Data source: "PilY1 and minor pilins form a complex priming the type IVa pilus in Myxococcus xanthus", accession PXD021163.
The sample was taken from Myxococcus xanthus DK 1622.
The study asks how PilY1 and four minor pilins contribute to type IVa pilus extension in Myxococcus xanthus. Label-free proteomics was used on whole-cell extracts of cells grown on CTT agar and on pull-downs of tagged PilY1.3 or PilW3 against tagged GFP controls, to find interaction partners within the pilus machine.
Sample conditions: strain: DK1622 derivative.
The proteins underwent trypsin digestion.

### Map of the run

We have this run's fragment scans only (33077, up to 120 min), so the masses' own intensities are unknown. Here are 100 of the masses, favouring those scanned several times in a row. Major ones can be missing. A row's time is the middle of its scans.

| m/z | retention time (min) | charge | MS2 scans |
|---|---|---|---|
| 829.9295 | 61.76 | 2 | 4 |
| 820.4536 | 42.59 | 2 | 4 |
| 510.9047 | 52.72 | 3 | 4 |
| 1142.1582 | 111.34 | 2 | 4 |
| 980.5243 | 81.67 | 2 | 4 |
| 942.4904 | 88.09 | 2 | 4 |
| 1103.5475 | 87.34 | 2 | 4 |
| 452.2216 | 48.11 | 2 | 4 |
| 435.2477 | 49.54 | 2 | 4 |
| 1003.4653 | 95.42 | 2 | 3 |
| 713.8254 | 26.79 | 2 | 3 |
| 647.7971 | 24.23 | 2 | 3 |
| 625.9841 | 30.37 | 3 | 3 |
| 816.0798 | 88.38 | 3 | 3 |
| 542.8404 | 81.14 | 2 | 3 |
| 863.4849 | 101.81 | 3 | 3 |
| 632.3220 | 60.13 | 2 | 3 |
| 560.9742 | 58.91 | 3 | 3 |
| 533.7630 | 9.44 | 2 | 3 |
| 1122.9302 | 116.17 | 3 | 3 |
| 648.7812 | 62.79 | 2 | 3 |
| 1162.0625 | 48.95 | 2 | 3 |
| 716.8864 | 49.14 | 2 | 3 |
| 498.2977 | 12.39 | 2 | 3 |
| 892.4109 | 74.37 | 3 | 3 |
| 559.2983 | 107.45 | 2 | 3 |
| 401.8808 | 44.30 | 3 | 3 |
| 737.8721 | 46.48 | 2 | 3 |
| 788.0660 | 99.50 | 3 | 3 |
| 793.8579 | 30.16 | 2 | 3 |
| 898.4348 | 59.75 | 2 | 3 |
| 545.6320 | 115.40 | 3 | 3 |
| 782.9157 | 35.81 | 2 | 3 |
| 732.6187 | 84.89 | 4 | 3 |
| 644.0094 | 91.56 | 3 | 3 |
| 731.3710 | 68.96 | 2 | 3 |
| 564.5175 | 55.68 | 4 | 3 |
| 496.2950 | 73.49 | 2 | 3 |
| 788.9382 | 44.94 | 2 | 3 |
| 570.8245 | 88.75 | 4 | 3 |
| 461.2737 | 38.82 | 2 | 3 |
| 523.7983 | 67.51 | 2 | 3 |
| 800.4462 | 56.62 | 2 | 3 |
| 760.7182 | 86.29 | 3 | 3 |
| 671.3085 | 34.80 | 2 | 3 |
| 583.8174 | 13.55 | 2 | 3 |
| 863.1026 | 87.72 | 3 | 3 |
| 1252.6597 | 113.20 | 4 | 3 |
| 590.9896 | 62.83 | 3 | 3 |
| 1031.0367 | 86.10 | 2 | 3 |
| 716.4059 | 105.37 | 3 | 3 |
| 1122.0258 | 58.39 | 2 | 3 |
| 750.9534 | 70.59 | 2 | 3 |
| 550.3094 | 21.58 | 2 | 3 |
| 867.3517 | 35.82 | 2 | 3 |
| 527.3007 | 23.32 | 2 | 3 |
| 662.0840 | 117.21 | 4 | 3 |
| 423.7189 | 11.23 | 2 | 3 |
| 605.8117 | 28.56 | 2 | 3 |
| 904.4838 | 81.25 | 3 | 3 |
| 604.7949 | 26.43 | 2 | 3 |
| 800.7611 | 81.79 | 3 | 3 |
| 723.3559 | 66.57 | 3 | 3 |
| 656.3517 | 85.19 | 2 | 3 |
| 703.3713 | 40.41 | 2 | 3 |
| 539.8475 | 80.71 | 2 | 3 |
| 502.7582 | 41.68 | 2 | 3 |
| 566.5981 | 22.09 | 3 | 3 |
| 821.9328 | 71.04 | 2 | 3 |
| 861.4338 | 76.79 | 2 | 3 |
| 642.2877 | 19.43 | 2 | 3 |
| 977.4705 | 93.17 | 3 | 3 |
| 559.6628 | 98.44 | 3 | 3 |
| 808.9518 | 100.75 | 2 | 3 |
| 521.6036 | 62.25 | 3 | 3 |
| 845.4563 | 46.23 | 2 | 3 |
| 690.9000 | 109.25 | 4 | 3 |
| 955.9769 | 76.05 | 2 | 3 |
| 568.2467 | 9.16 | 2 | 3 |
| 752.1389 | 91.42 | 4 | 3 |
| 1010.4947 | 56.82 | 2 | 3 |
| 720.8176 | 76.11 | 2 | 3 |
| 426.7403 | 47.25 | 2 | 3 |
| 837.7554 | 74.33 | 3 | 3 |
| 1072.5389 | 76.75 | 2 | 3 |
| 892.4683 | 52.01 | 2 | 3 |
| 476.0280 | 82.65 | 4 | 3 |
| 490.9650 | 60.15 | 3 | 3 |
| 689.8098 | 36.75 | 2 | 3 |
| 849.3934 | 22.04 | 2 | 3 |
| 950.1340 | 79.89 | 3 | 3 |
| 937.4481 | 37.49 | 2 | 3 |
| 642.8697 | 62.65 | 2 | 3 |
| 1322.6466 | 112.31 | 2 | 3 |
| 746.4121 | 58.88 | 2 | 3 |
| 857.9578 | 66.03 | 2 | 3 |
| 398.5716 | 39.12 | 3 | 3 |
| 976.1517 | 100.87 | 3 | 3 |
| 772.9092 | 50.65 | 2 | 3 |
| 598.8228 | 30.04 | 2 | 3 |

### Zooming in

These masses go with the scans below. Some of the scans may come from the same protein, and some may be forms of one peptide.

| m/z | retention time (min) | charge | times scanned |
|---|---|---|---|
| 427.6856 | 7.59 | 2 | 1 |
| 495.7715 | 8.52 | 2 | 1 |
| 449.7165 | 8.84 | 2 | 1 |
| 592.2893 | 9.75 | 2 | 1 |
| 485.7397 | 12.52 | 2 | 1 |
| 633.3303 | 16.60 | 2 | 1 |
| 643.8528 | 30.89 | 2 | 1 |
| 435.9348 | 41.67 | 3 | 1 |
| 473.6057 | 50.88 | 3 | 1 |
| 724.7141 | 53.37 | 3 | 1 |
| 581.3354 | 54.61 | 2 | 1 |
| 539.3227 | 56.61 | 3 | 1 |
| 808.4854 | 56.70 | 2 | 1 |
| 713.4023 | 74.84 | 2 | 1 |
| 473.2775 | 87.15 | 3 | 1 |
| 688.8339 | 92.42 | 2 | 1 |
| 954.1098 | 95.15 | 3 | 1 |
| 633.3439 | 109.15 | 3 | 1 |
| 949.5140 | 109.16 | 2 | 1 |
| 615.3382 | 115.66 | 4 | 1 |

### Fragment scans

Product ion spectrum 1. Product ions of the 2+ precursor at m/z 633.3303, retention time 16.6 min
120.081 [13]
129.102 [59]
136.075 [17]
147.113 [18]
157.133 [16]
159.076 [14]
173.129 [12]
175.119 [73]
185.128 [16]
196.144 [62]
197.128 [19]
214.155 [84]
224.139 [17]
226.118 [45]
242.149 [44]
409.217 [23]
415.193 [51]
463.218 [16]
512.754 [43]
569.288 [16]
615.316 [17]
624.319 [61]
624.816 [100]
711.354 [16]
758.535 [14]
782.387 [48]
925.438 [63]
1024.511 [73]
Fragment matches: 175.12 (y1); 409.22 (y3); 925.44 (y8); 463.22 (y8²⁺); 1024.51 (y9); 512.75 (y9²⁺); 569.29 (y10²⁺); 242.15 (b2); 224.14 (b2-H2O); 214.16 (a2); 624.32 (prec-H2O²⁺); 624.82 (prec-NH3²⁺); 159.08 (int. GT); 136.08 (Y immonium)
Sequence: QIVGTDKDAYR [99%]
From: Transglutaminase-like superfamily domain protein (MXAN_5953, Q1CZT3)

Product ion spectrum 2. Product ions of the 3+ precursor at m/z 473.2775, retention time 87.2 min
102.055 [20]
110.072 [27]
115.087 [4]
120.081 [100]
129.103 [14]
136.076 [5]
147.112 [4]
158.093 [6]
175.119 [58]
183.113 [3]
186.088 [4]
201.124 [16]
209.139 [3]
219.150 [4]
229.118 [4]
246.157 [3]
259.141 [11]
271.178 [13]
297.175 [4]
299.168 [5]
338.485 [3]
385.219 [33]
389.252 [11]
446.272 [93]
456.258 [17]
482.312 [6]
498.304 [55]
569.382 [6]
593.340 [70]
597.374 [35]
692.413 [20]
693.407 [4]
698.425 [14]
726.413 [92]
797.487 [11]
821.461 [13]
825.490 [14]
Fragment matches: 175.12 (y1); 389.25 (y3); 446.27 (y4); 593.34 (y5); 297.18 (y5²⁺); 692.41 (y6); 821.46 (y7); 385.22 (b3); 498.30 (b4); 597.37 (b5); 726.41 (b6); 825.49 (b7); 158.09 (y1-NH3); 259.14 (y2-NH3); 698.43 (a6); 797.49 (a7); 201.12 (int. LD-CO); 229.12 (int. LD); 102.06 (E immonium); 120.08 (F immonium)
Sequence: RLDLVEVFGLTR [99%]
From: Transglutaminase-like superfamily domain protein (MXAN_5953, Q1CZT3)

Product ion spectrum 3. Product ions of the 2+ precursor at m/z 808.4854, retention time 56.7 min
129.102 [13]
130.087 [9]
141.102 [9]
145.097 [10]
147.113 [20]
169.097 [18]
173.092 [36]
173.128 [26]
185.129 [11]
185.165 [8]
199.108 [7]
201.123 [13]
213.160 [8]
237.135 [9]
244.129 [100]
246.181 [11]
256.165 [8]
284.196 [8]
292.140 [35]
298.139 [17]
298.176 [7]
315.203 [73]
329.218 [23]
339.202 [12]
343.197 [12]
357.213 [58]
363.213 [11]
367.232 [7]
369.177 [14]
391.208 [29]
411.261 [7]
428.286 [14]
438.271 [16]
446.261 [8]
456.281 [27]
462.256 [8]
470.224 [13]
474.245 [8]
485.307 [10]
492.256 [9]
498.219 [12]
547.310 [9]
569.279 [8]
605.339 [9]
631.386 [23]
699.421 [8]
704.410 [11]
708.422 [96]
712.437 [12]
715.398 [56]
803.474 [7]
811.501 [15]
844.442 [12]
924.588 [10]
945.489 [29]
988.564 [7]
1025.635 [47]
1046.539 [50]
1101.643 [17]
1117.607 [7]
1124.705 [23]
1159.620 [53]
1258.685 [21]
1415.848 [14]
Fragment matches: 147.11 (y1); 315.20 (y3); 428.29 (y4); 485.31 (y5); 712.44 (y7); 811.50 (y8); 924.59 (y9); 1025.64 (y10); 1124.71 (y11); 631.39 (y12²⁺); 1415.85 (y14); 708.42 (y14²⁺); 201.12 (b2); 298.18 (b3); 492.26 (b5); 129.10 (y1-H2O); 130.09 (y1-NH3); 411.26 (y4-NH3); 699.42 (y14-H2O²⁺); 474.25 (b5-H2O); 173.13 (a2); 292.14 (int. PGH); 339.20 (int. GLPA); 391.21 (int. VPGH); 605.34 (int. PGHVTL)
Sequence: TVPGHVTLVVQGLPAK [90%]
From: Transglutaminase-like superfamily domain protein (MXAN_5953, Q1CZT3)
Probably co-isolated: TAALVLTTEPATAEVK (2+, m/z 807.95): 173.09 (b2); 244.13 (b3); 246.18 (y2); 357.21 (b4); 446.26 (y4); 456.28 (b5); 547.31 (y5); 715.40 (y7); 844.44 (y8); 945.49 (y9); 1046.54 (y10); 1159.62 (y11); 1258.69 (y12)

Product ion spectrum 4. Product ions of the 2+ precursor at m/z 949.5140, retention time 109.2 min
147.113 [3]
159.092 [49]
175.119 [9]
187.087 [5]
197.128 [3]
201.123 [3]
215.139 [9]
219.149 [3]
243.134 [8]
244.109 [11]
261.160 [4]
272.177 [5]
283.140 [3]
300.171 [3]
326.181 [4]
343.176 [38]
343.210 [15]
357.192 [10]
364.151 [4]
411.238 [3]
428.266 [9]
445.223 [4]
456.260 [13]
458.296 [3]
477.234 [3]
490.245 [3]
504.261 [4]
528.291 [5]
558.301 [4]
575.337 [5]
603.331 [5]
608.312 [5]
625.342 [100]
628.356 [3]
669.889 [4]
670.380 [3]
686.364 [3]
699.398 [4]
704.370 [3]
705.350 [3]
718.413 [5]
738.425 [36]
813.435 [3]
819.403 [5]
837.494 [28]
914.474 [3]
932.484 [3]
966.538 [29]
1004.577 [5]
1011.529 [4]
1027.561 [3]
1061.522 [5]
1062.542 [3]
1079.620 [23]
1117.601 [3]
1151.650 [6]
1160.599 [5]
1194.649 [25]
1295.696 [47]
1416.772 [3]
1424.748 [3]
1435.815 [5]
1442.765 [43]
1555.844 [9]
Fragment matches: 175.12 (y1); 343.21 (y3); 528.29 (y5); 625.34 (y6); 738.43 (y7); 837.49 (y8); 966.54 (y9); 1079.62 (y10); 1194.65 (y11); 1295.70 (y12); 1442.77 (y13); 343.18 (b3); 456.26 (b4); 603.33 (b5); 704.37 (b6); 819.40 (b7); 932.48 (b8); 1061.52 (b9); 1160.60 (b10); 326.18 (y3-NH3); 608.31 (y6-NH3); 1424.75 (y13-H2O); 686.36 (b6-H2O); 914.47 (b8-H2O); 428.27 (a4); 575.34 (a5); 215.14 (int. LE-CO); 243.13 (int. LE); 244.11 (int. GW); 261.16 (int. LF); 272.18 (int. WL-CO); 283.14 (int. PGQ); 300.17 (int. WL); 357.19 (int. GWL); 364.15 (int. FTD); 477.23 (int. LFTD); 504.26 (int. GWLF); 159.09 (W immonium)
Sequence: VGWLFTDLEVLPGQPAR [99%]
From: Transglutaminase-like superfamily domain protein (MXAN_5953, Q1CZT3)

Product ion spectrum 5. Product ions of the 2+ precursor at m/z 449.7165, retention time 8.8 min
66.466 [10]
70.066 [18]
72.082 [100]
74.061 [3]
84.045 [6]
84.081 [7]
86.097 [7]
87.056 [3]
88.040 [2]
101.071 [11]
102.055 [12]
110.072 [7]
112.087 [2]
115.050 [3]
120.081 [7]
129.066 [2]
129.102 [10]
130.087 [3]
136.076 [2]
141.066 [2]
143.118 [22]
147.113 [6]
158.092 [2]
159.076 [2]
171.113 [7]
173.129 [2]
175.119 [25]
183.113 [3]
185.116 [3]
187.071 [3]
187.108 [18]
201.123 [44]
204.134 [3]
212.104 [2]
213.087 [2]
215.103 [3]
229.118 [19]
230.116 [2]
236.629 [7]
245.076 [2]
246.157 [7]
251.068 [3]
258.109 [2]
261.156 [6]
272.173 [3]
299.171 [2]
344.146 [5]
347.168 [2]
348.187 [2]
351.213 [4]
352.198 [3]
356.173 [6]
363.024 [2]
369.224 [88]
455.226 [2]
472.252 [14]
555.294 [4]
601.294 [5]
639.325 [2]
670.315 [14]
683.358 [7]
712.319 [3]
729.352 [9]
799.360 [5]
Fragment matches: 175.12 (y1); 272.17 (y2); 369.22 (y3); 555.29 (y5); 670.32 (y6); 799.36 (y7); 229.12 (b2); 344.15 (b3); 158.09 (y1-NH3); 351.21 (y3-H2O); 352.20 (y3-NH3); 201.12 (a2); 159.08 (int. DA-CO); 187.07 (int. DA); 213.09 (int. DP); 245.08 (int. ED); 70.07 (P immonium); 72.08 (V immonium); 84.05 (E-H2O immonium); 88.04 (D immonium); 102.06 (E immonium); 112.09 (R-NH3 immonium)
Sequence: VEDADPPR [99%]
From: Transglutaminase-like superfamily domain protein (MXAN_5953, Q1CZT3)

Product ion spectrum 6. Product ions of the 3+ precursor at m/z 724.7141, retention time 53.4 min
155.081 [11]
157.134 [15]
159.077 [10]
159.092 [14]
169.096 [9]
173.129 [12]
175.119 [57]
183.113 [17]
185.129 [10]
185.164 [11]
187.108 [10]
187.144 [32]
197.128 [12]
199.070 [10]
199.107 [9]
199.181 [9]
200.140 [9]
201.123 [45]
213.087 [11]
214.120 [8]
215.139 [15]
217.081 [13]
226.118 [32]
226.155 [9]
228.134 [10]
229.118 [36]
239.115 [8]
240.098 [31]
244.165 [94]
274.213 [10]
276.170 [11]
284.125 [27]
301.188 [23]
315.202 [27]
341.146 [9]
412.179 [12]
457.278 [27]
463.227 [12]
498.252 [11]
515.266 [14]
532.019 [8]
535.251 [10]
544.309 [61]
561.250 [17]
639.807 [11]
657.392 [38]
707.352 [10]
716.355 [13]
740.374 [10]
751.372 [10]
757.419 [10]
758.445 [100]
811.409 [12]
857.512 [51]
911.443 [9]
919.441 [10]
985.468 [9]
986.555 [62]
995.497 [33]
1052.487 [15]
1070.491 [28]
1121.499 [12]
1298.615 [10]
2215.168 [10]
Fragment matches: 244.17 (y2); 315.20 (y3); 457.28 (y5); 544.31 (y6); 657.39 (y7); 758.45 (y8); 857.51 (y9); 986.56 (y10); 226.16 (y2-H2O); 239.12 (b2-H2O); 240.10 (b2-NH3); 515.27 (b4-NH3); 740.37 (b6-NH3); 811.41 (b7-NH3); 463.23 (b8-H2O²⁺); 1070.49 (b10-NH3); 535.25 (b10-H2O²⁺); 1298.62 (b12-NH3); 159.08 (int. SA); 169.10 (int. AP); 173.13 (int. VT-CO); 183.11 (int. VT-H2O); 187.11 (int. SV); 187.14 (int. TL-CO); 197.13 (int. TL-H2O); 201.12 (int. VT); 214.12 (int. AAA); 215.14 (int. TL); 226.12 (int. PQ); 229.12 (int. VE); 276.17 (int. FK)
Sequence: QQFKPQADGSVEVTLSAAAPK [90%]
From: Transglutaminase-like superfamily domain protein (MXAN_5953, Q1CZT3)

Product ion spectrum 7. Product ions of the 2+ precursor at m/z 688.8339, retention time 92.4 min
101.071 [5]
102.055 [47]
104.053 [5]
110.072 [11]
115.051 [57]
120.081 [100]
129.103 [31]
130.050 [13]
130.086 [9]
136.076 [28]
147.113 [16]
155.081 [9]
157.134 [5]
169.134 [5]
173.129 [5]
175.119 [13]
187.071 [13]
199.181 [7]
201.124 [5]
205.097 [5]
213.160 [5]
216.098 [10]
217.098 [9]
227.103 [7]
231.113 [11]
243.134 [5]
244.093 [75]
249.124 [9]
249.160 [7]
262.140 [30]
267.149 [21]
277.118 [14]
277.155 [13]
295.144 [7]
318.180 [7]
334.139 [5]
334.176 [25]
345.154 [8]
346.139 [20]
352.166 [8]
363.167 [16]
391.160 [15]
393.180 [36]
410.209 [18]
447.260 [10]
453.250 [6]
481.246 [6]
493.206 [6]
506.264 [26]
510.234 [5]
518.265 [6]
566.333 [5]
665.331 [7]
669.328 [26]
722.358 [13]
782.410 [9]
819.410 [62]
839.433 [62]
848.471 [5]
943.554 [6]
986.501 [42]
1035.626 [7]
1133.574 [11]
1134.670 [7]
Fragment matches: 147.11 (y1); 262.14 (y2); 393.18 (y3); 506.26 (y4); 669.33 (y5); 782.41 (y6); 839.43 (y7); 986.50 (y8); 1133.57 (y9); 115.05 (b2); 244.09 (b3); 391.16 (b4); 129.10 (y1-H2O); 130.09 (y1-NH3); 216.10 (a3); 363.17 (a4); 187.07 (int. GE); 205.10 (int. FG); 249.12 (int. EF-CO); 249.16 (int. LY-CO); 267.15 (int. FF-CO); 277.12 (int. EF); 277.16 (int. LY); 295.14 (int. FF); 318.18 (int. FGL); 334.14 (int. GEF); 334.18 (int. GLY); 352.17 (int. FFG); 447.26 (int. GLYL); 481.25 (int. FGLY); 102.06 (E immonium); 104.05 (M immonium); 120.08 (F immonium); 136.08 (Y immonium)
Sequence: GGEFFGLYLMDK [99%]
From: Transglutaminase-like superfamily domain protein (MXAN_5953, Q1CZT3)

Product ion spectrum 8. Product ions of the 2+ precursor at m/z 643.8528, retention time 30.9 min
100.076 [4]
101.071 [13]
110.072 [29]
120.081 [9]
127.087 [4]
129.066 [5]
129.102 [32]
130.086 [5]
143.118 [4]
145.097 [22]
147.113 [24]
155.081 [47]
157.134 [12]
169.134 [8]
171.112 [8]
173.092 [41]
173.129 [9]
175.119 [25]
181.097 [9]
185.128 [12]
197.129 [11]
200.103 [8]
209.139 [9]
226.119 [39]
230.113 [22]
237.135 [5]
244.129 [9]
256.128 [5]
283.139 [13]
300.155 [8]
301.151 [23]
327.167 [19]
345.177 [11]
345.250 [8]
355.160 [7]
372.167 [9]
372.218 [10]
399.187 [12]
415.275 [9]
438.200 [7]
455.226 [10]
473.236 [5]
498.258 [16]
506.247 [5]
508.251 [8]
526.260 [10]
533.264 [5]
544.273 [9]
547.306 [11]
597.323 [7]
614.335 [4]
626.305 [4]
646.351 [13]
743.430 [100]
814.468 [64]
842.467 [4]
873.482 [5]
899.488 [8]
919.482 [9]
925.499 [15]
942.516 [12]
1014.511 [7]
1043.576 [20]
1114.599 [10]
Fragment matches: 147.11 (y1); 345.25 (y3); 547.31 (y5); 743.43 (y7); 372.22 (y7²⁺); 814.47 (y8); 942.52 (y9); 1043.58 (y10); 1114.60 (y11); 173.09 (b2); 244.13 (b3); 345.18 (b4); 473.24 (b5); 544.27 (b6); 129.10 (y1-H2O); 130.09 (y1-NH3); 925.50 (y9-NH3); 155.08 (b2-H2O); 226.12 (b3-H2O); 327.17 (b4-H2O); 455.23 (b5-H2O); 526.26 (b6-H2O); 145.10 (a2); 169.13 (int. PV-CO); 197.13 (int. PV); 200.10 (int. QA); 230.11 (int. TQ); 283.14 (int. ATQ-H2O); 301.15 (int. ATQ); 399.19 (int. PVSD); 498.26 (int. PVSDV); 597.32 (int. PVSDVV); 101.07 (Q immonium)
Sequence: ATATQAPVSDVVK [99%]
From: Transglutaminase-like superfamily domain protein (MXAN_5953, Q1CZT3)

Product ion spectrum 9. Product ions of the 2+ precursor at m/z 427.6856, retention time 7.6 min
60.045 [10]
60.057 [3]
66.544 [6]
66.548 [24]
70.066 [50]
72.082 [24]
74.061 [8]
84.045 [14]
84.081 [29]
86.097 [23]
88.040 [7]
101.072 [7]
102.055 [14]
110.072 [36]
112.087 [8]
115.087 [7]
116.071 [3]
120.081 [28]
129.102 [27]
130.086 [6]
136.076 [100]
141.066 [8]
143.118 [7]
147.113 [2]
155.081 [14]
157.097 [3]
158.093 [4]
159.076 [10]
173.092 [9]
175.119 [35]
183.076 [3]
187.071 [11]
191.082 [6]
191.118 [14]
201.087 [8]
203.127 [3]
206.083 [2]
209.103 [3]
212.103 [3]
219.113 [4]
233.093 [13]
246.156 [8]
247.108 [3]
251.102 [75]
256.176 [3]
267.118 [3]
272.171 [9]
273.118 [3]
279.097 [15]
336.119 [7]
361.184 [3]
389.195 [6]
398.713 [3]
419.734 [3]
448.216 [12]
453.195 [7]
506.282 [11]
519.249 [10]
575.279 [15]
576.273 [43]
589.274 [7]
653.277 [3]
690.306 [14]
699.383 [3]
Fragment matches: 175.12 (y1); 361.18 (y3); 448.22 (y4); 519.25 (y5); 576.27 (y6); 279.10 (b2); 336.12 (b3); 158.09 (y1-NH3); 273.12 (y2-NH3); 88.04 (a1); 251.10 (a2); 60.05 (S immonium); 112.09 (R-NH3 immonium); 136.08 (Y immonium)
Sequence: DYGASADR [99%]
From: Transglutaminase-like superfamily domain protein (MXAN_5953, Q1CZT3)

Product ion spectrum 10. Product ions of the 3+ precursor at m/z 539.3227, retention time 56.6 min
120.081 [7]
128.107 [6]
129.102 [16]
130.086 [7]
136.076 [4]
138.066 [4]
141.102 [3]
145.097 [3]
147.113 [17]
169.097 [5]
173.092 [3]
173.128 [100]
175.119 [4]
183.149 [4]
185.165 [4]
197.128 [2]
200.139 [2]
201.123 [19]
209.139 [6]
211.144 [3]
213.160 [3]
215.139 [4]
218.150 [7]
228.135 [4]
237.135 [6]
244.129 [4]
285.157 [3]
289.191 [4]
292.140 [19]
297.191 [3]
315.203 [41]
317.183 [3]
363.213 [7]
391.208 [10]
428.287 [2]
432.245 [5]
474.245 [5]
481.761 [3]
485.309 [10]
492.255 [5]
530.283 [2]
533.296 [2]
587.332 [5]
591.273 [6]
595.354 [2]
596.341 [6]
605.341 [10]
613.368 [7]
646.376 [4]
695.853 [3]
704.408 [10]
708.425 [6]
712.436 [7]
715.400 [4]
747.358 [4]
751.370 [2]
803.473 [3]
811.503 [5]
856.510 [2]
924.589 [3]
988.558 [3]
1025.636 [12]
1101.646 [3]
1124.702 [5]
The same neutral mass as scan 3, in a different charge state and at about the same time. Shared peaks include that scan's y4, y5, y7, y8, y9, y10, y11 and y14²⁺.
Fragment matches: 147.11 (y1); 218.15 (y2); 315.20 (y3); 428.29 (y4); 485.31 (y5); 613.37 (y6); 712.44 (y7); 811.50 (y8); 924.59 (y9); 1025.64 (y10); 1124.70 (y11); 708.43 (y14²⁺); 201.12 (b2); 492.26 (b5); 129.10 (y1-H2O); 130.09 (y1-NH3); 200.14 (y2-H2O); 297.19 (y3-H2O); 596.34 (y6-NH3); 474.25 (b5-H2O); 173.13 (a2); 141.10 (int. PA-CO); 169.10 (int. PA); 183.15 (int. LP-CO); 185.17 (int. LV-CO); 197.13 (int. VP); 209.14 (int. HV-CO); 211.14 (int. LP); 213.16 (int. LV); 215.14 (int. TL); 228.14 (int. VQ); 237.14 (int. HV); 285.16 (int. VQG); 292.14 (int. PGH); 391.21 (int. VPGH); 605.34 (int. PGHVTL)
Sequence: TVPGHVTLVVQGLPAK [99%]
From: Transglutaminase-like superfamily domain protein (MXAN_5953, Q1CZT3)
Probably co-isolated: KDEAFPAPLITPSTK (3+, m/z 538.96): 244.13 (b2); 432.25 (y4); 533.30 (y5); 591.27 (b5); 646.38 (y6); 856.51 (y8)

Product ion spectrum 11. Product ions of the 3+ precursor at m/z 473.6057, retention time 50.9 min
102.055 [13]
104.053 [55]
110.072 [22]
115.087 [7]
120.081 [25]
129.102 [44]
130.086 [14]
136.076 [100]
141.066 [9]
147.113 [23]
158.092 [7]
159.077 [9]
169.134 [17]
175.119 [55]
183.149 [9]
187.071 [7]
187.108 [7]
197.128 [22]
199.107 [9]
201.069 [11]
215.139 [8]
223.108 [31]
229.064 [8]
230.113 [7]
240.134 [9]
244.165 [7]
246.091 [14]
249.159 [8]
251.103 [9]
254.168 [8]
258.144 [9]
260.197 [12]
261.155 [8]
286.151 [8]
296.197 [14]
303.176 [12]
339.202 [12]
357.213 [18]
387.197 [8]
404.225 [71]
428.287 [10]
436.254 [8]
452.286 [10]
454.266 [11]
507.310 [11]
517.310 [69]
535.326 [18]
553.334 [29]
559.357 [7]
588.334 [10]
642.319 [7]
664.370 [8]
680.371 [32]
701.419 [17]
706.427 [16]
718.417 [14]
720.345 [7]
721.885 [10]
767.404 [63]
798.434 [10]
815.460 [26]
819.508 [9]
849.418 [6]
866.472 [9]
Fragment matches: 175.12 (y1); 303.18 (y2); 404.23 (y3); 517.31 (y4); 680.37 (y5); 767.40 (y6); 866.47 (y7); 258.14 (b2); 357.21 (b3); 454.27 (b4); 553.33 (b5); 158.09 (y1-NH3); 286.15 (y2-NH3); 387.20 (y3-NH3); 240.13 (b2-H2O); 339.20 (b3-H2O); 436.25 (b4-H2O); 535.33 (b5-H2O); 102.06 (a1); 169.13 (int. VP-CO); 187.11 (int. VS); 197.13 (int. VP); 215.14 (int. IT); 223.11 (int. SY-CO); 230.11 (int. TQ); 251.10 (int. SY); 296.20 (int. VPV); 136.08 (Y immonium)
Sequence: EKVPVVSYITQR [50%] or EKVPVVSYLTQR [50%]
From: Transglutaminase-like superfamily domain protein (MXAN_5953, Q1CZT3)

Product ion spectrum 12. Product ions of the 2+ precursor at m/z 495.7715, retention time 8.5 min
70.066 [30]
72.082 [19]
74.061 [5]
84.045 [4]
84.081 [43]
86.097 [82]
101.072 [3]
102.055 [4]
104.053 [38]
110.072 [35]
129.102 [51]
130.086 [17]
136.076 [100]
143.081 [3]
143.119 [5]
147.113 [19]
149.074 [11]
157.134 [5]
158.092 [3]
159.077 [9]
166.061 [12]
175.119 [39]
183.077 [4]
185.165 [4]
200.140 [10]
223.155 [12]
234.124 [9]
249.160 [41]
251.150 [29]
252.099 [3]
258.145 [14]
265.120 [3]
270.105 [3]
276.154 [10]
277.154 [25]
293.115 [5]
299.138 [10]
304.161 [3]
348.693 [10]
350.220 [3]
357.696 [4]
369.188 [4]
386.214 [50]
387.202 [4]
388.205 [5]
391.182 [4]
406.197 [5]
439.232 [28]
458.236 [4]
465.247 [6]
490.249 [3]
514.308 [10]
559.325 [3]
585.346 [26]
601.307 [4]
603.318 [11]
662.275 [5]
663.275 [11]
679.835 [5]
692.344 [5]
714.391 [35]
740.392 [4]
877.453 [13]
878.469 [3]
Fragment matches: 175.12 (y1); 386.21 (y4); 514.31 (y5); 585.35 (y6); 714.39 (y7); 357.70 (y7²⁺); 877.45 (y8); 439.23 (y8²⁺); 277.15 (b2); 406.20 (b3); 158.09 (y1-NH3); 369.19 (y4-NH3); 348.69 (y7-H2O²⁺); 249.16 (a2); 200.14 (int. AK); 265.12 (int. YE-CO); 293.12 (int. YE); 70.07 (P immonium); 84.05 (E-H2O immonium); 84.08 (K-NH3 immonium); 86.10 (L/I immonium); 102.06 (E immonium); 136.08 (Y immonium)
Sequence: IYEAKPGGR [99%]
From: Transglutaminase-like superfamily domain protein (MXAN_5953, Q1CZT3)

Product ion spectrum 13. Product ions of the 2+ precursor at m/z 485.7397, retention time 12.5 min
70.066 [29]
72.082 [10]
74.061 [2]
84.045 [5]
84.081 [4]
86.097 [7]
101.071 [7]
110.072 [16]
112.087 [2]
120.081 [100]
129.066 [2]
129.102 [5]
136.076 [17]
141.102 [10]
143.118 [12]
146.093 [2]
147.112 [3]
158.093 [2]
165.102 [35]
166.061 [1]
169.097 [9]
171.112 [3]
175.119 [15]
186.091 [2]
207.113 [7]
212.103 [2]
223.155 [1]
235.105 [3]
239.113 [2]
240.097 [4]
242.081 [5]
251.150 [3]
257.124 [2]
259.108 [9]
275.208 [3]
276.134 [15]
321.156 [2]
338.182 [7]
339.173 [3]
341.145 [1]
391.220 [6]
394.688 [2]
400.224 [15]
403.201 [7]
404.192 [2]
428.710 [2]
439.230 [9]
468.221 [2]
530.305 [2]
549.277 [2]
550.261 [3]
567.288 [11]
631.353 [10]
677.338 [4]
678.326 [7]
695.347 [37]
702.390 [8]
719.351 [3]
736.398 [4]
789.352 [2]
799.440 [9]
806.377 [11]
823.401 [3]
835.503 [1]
Fragment matches: 175.12 (y1); 338.18 (y2); 439.23 (y3); 567.29 (y4); 695.35 (y5); 823.40 (y6); 276.13 (b2); 404.19 (b3); 158.09 (y1-NH3); 321.16 (y2-NH3); 549.28 (y4-H2O); 550.26 (y4-NH3); 677.34 (y5-H2O); 678.33 (y5-NH3); 339.17 (y5-H2O²⁺); 806.38 (y6-NH3); 403.20 (y6-H2O²⁺); 259.11 (b2-NH3); 257.12 (int. QQ); 74.06 (T immonium); 84.05 (Q-NH3 immonium); 101.07 (Q immonium); 112.09 (R-NH3 immonium); 120.08 (F immonium); 136.08 (Y immonium)
Sequence: FQQQTYR [99%]
From: Transglutaminase-like superfamily domain protein (MXAN_5953, Q1CZT3)
Probably co-isolated: AVPATQQVR (2+, m/z 485.28): 171.11 (b2); 530.31 (y4); 631.35 (y5); 702.39 (y6); 799.44 (y7)

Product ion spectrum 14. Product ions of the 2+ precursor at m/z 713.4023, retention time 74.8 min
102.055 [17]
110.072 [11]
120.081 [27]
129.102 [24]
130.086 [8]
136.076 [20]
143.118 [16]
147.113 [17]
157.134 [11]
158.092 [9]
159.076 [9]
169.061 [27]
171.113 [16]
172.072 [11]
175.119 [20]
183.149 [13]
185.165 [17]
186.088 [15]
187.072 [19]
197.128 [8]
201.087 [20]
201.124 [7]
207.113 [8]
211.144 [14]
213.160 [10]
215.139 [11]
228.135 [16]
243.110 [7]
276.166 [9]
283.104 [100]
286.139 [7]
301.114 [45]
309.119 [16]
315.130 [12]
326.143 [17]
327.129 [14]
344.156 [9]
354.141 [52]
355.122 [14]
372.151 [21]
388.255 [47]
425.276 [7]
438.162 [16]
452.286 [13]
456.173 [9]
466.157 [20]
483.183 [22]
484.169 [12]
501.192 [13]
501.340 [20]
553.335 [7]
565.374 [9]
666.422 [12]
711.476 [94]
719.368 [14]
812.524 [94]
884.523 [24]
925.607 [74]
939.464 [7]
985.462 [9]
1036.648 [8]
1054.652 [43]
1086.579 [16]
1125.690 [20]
Fragment matches: 147.11 (y1); 388.26 (y4); 501.34 (y5); 711.48 (y7); 812.52 (y8); 925.61 (y9); 1054.65 (y10); 1125.69 (y11); 187.07 (b2); 301.11 (b3); 372.15 (b4); 501.19 (b5); 129.10 (y1-H2O); 130.09 (y1-NH3); 1036.65 (y10-H2O); 169.06 (b2-H2O); 283.10 (b3-H2O); 354.14 (b4-H2O); 355.12 (b4-NH3); 483.18 (b5-H2O); 484.17 (b5-NH3); 102.06 (a1); 159.08 (a2); 344.16 (a4); 143.12 (int. IG-CO); 158.09 (int. NA-CO); 171.11 (int. IG); 172.07 (int. GN); 183.15 (int. PL-CO); 186.09 (int. NA); 197.13 (int. IT-H2O); 201.09 (int. AE); 211.14 (int. PL); 215.14 (int. IT); 243.11 (int. GNA); 315.13 (int. NAE); 425.28 (int. ITPL); 452.29 (int. PLIGA); 565.37 (int. PLIGAL)
Sequence: EGNAEITPLIGALK [99%]
From: Transglutaminase-like superfamily domain protein (MXAN_5953, Q1CZT3)

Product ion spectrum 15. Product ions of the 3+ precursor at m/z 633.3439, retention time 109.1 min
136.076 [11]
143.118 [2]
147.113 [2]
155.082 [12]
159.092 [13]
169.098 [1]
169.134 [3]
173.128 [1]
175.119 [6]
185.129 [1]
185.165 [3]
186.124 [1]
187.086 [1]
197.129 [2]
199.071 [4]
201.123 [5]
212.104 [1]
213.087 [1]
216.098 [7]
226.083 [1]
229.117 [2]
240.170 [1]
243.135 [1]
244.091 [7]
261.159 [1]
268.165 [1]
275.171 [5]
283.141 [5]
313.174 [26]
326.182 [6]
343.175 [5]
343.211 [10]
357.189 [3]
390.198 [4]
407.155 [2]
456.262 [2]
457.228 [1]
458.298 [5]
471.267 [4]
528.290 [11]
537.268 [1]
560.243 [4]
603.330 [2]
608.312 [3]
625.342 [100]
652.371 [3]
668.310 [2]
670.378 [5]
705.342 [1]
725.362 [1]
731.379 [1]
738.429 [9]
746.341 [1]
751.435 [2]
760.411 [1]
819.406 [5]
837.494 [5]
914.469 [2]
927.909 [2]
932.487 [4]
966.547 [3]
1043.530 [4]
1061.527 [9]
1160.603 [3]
Same neutral mass as scan 4, in a different charge state and at about the same time. The peaks in common include that scan's b10, y1, y3, y5, y6, y7, y8 and y9.
Fragment matches: 175.12 (y1); 343.21 (y3); 471.27 (y4); 528.29 (y5); 625.34 (y6); 313.17 (y6²⁺); 738.43 (y7); 837.49 (y8); 966.55 (y9); 343.18 (b3); 456.26 (b4); 603.33 (b5); 819.41 (b7); 932.49 (b8); 1061.53 (b9); 1160.60 (b10); 326.18 (y3-NH3); 608.31 (y6-NH3); 914.47 (b8-H2O); 1043.53 (b9-H2O); 155.08 (int. PG); 169.10 (int. PA); 201.12 (int. DL-CO); 229.12 (int. DL); 243.14 (int. LE); 261.16 (int. LF); 268.17 (int. LPG); 283.14 (int. PGQ); 457.23 (int. DLEV); 159.09 (W immonium)
Sequence: VGWLFTDLEVLPGQPAR [99%]
From: Transglutaminase-like superfamily domain protein (MXAN_5953, Q1CZT3)

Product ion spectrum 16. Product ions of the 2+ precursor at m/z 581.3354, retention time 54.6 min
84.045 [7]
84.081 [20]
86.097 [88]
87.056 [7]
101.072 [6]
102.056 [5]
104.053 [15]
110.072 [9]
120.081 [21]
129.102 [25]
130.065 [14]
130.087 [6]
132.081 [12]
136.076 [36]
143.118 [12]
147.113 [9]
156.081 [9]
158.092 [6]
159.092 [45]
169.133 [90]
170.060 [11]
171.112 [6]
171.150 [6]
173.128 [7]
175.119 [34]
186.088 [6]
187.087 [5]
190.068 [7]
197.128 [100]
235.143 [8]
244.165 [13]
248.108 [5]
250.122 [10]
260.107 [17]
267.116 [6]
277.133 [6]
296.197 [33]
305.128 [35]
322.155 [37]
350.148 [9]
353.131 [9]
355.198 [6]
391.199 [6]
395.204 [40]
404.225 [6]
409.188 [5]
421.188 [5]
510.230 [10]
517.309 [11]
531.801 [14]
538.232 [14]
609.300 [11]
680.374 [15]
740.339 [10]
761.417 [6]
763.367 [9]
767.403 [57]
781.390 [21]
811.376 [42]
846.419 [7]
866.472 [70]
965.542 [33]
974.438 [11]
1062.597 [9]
Fragment matches: 175.12 (y1); 404.23 (y3); 517.31 (y4); 680.37 (y5); 767.40 (y6); 866.47 (y7); 965.54 (y8); 1062.60 (y9); 531.80 (y9²⁺); 197.13 (b2); 296.20 (b3); 158.09 (y1-NH3); 169.13 (a2); 84.05 (Q-NH3 immonium); 86.10 (L/I immonium); 101.07 (Q immonium); 136.08 (Y immonium)
Sequence: VPVVSYITQR [50%] or VPVVSYLTQR [50%]
From: Transglutaminase-like superfamily domain protein (MXAN_5953, Q1CZT3)

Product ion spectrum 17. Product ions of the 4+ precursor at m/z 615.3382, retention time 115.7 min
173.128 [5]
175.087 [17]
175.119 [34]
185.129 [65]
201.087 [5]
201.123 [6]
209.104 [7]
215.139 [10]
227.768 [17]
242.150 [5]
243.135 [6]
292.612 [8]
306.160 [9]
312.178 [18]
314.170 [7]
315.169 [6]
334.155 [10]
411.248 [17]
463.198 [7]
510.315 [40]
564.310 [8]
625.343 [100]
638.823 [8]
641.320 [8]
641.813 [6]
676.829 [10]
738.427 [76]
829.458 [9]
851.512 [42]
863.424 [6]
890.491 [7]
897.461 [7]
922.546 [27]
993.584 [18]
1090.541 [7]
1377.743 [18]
Fragment matches: 175.12 (y1); 312.18 (y2); 411.25 (y3); 510.32 (y4); 625.34 (y5); 738.43 (y6); 851.51 (y7); 922.55 (y8); 993.58 (y9); 1377.74 (y13); 185.13 (b2); 201.09 (int. AE); 209.10 (int. HA); 215.14 (int. EL-CO); 243.14 (int. EL); 306.16 (int. FW-CO); 314.17 (int. DVV); 334.16 (int. FW); 463.20 (int. FWE)
Sequence: LAFWELLHAPSAEAALLDVVHR [99%]
From: ADP-ribosylglycohydrolase family protein (MXAN_4452, Q1D400)

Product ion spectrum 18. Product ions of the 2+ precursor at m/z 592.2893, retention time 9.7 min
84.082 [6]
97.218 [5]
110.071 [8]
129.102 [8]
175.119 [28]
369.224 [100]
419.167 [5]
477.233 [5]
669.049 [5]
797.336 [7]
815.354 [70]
Fragment matches: 175.12 (y1); 369.22 (y3); 815.35 (b7); 797.34 (b7-H2O)
Sequence: ERVEDADPPR [60%] or something unlisted [40%]
From: Transglutaminase-like superfamily domain protein (MXAN_5953, Q1CZT3), if the peptide is right

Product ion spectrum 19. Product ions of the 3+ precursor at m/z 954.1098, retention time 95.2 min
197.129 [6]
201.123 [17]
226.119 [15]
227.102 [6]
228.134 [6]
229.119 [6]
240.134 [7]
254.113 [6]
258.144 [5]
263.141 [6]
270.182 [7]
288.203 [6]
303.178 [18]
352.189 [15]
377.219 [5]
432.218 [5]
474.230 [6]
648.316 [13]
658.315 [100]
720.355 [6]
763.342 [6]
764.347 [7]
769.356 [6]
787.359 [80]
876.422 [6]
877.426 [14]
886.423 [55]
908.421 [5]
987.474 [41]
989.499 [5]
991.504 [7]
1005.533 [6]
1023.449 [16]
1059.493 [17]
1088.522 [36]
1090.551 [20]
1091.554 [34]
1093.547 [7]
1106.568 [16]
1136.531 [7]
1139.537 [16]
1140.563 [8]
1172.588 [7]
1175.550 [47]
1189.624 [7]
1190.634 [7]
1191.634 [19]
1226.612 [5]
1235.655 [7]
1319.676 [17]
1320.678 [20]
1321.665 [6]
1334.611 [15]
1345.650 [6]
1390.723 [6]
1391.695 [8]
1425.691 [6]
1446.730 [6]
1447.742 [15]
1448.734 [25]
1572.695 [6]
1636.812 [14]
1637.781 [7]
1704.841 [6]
Fragment matches: 303.18 (y2); 432.22 (y3); 658.32 (y5); 787.36 (y6); 886.42 (y7); 987.47 (y8); 1088.52 (y9); 1175.55 (y10); 1345.65 (y12); 201.12 (b2); 258.14 (b3); 720.36 (b7); 908.42 (b9); 1023.45 (b10); 1136.53 (b11); 1572.70 (b15); 769.36 (y6-H2O); 240.13 (b3-H2O); 474.23 (b5-H2O); 1334.61 (b13-H2O); 227.10 (int. EP); 229.12 (int. LD)
Sequence: VTGFSLDGMDLESYGLSTTVEPEEQR [99%]
From: Transglutaminase-like superfamily domain protein (MXAN_5953, Q1CZT3)

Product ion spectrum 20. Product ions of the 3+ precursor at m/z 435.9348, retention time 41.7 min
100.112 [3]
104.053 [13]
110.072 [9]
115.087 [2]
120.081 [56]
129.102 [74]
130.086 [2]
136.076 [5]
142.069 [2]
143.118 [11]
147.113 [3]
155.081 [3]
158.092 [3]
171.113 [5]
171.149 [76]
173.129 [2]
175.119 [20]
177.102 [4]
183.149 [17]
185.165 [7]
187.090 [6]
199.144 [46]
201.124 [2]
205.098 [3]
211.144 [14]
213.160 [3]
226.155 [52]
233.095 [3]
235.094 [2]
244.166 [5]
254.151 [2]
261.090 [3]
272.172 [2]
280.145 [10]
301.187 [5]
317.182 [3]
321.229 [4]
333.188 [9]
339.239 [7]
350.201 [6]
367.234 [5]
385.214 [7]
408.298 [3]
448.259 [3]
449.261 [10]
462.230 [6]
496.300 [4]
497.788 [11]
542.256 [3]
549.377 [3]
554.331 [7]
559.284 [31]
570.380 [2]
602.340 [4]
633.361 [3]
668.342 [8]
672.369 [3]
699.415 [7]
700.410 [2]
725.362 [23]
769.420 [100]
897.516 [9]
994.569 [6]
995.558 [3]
Fragment matches: 175.12 (y1); 333.19 (y3); 462.23 (y4); 559.28 (y5); 280.15 (y5²⁺); 672.37 (y6); 769.42 (y7); 385.21 (y7²⁺); 897.52 (y8); 449.26 (y8²⁺); 994.57 (y9); 497.79 (y9²⁺); 554.33 (y10²⁺); 199.14 (b2); 158.09 (y1-NH3); 542.26 (y5-NH3); 171.15 (a2); 183.15 (int. LP-CO); 185.17 (int. VL-CO); 211.14 (int. LP); 213.16 (int. VL); 226.16 (int. PK); 339.24 (int. LPK)
Sequence: VVLPKPLPESAR [99%]
From: Transglutaminase-like superfamily domain protein (MXAN_5953, Q1CZT3)
Probably co-isolated: FGGYFGPK (2+, m/z 436.72): 147.11 (y1); 205.10 (b2); 244.17 (y2); 301.19 (y3); 448.26 (y4); 668.34 (y6); 725.36 (y7)

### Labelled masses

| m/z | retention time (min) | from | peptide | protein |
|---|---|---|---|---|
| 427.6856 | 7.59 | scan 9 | DYGASADR | Transglutaminase-like superfamily domain protein (Q1CZT3) |
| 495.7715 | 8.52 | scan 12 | IYEAKPGGR | Transglutaminase-like superfamily domain protein (Q1CZT3) |
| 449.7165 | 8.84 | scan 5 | VEDADPPR | Transglutaminase-like superfamily domain protein (Q1CZT3) |
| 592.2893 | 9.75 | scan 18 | ERVEDADPPR (uncertain) | Transglutaminase-like superfamily domain protein (Q1CZT3), if the peptide is right |
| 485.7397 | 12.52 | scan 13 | FQQQTYR | Transglutaminase-like superfamily domain protein (Q1CZT3) |
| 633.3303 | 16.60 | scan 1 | QIVGTDKDAYR | Transglutaminase-like superfamily domain protein (Q1CZT3) |
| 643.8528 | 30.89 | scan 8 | ATATQAPVSDVVK | Transglutaminase-like superfamily domain protein (Q1CZT3) |
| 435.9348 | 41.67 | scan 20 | VVLPKPLPESAR | Transglutaminase-like superfamily domain protein (Q1CZT3) |
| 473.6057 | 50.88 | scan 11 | EKVPVVSYITQR (I or L uncertain) | Transglutaminase-like superfamily domain protein (Q1CZT3) |
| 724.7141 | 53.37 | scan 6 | QQFKPQADGSVEVTLSAAAPK | Transglutaminase-like superfamily domain protein (Q1CZT3) |
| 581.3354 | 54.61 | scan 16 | VPVVSYITQR (I or L uncertain) | Transglutaminase-like superfamily domain protein (Q1CZT3) |
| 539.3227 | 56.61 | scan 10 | TVPGHVTLVVQGLPAK | Transglutaminase-like superfamily domain protein (Q1CZT3) |
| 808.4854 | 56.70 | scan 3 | TVPGHVTLVVQGLPAK | Transglutaminase-like superfamily domain protein (Q1CZT3) |
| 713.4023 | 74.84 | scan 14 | EGNAEITPLIGALK | Transglutaminase-like superfamily domain protein (Q1CZT3) |
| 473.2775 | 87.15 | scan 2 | RLDLVEVFGLTR | Transglutaminase-like superfamily domain protein (Q1CZT3) |
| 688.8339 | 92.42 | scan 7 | GGEFFGLYLMDK | Transglutaminase-like superfamily domain protein (Q1CZT3) |
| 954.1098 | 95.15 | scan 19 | VTGFSLDGMDLESYGLSTTVEPEEQR | Transglutaminase-like superfamily domain protein (Q1CZT3) |
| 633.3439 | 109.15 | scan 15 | VGWLFTDLEVLPGQPAR | Transglutaminase-like superfamily domain protein (Q1CZT3) |
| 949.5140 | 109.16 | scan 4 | VGWLFTDLEVLPGQPAR | Transglutaminase-like superfamily domain protein (Q1CZT3) |
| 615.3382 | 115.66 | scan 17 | LAFWELLHAPSAEAALLDVVHR | ADP-ribosylglycohydrolase family protein (Q1D400) |

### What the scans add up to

- Scans 1, 2, 3, 4, 5, 6, 7, 8, 9, 10, 11, 12, 13, 14, 15, 16, 19 and 20: 16 peptides of Transglutaminase-like superfamily domain protein (MXAN_5953, Q1CZT3). These scans cover residues 49-61, 67-78, 80-96, 123-131, 181-188, 197-222, 241-252, 276-343, 378-388, 404-411 and 494-507 of its 512 residues. Scan 18 may belong here too.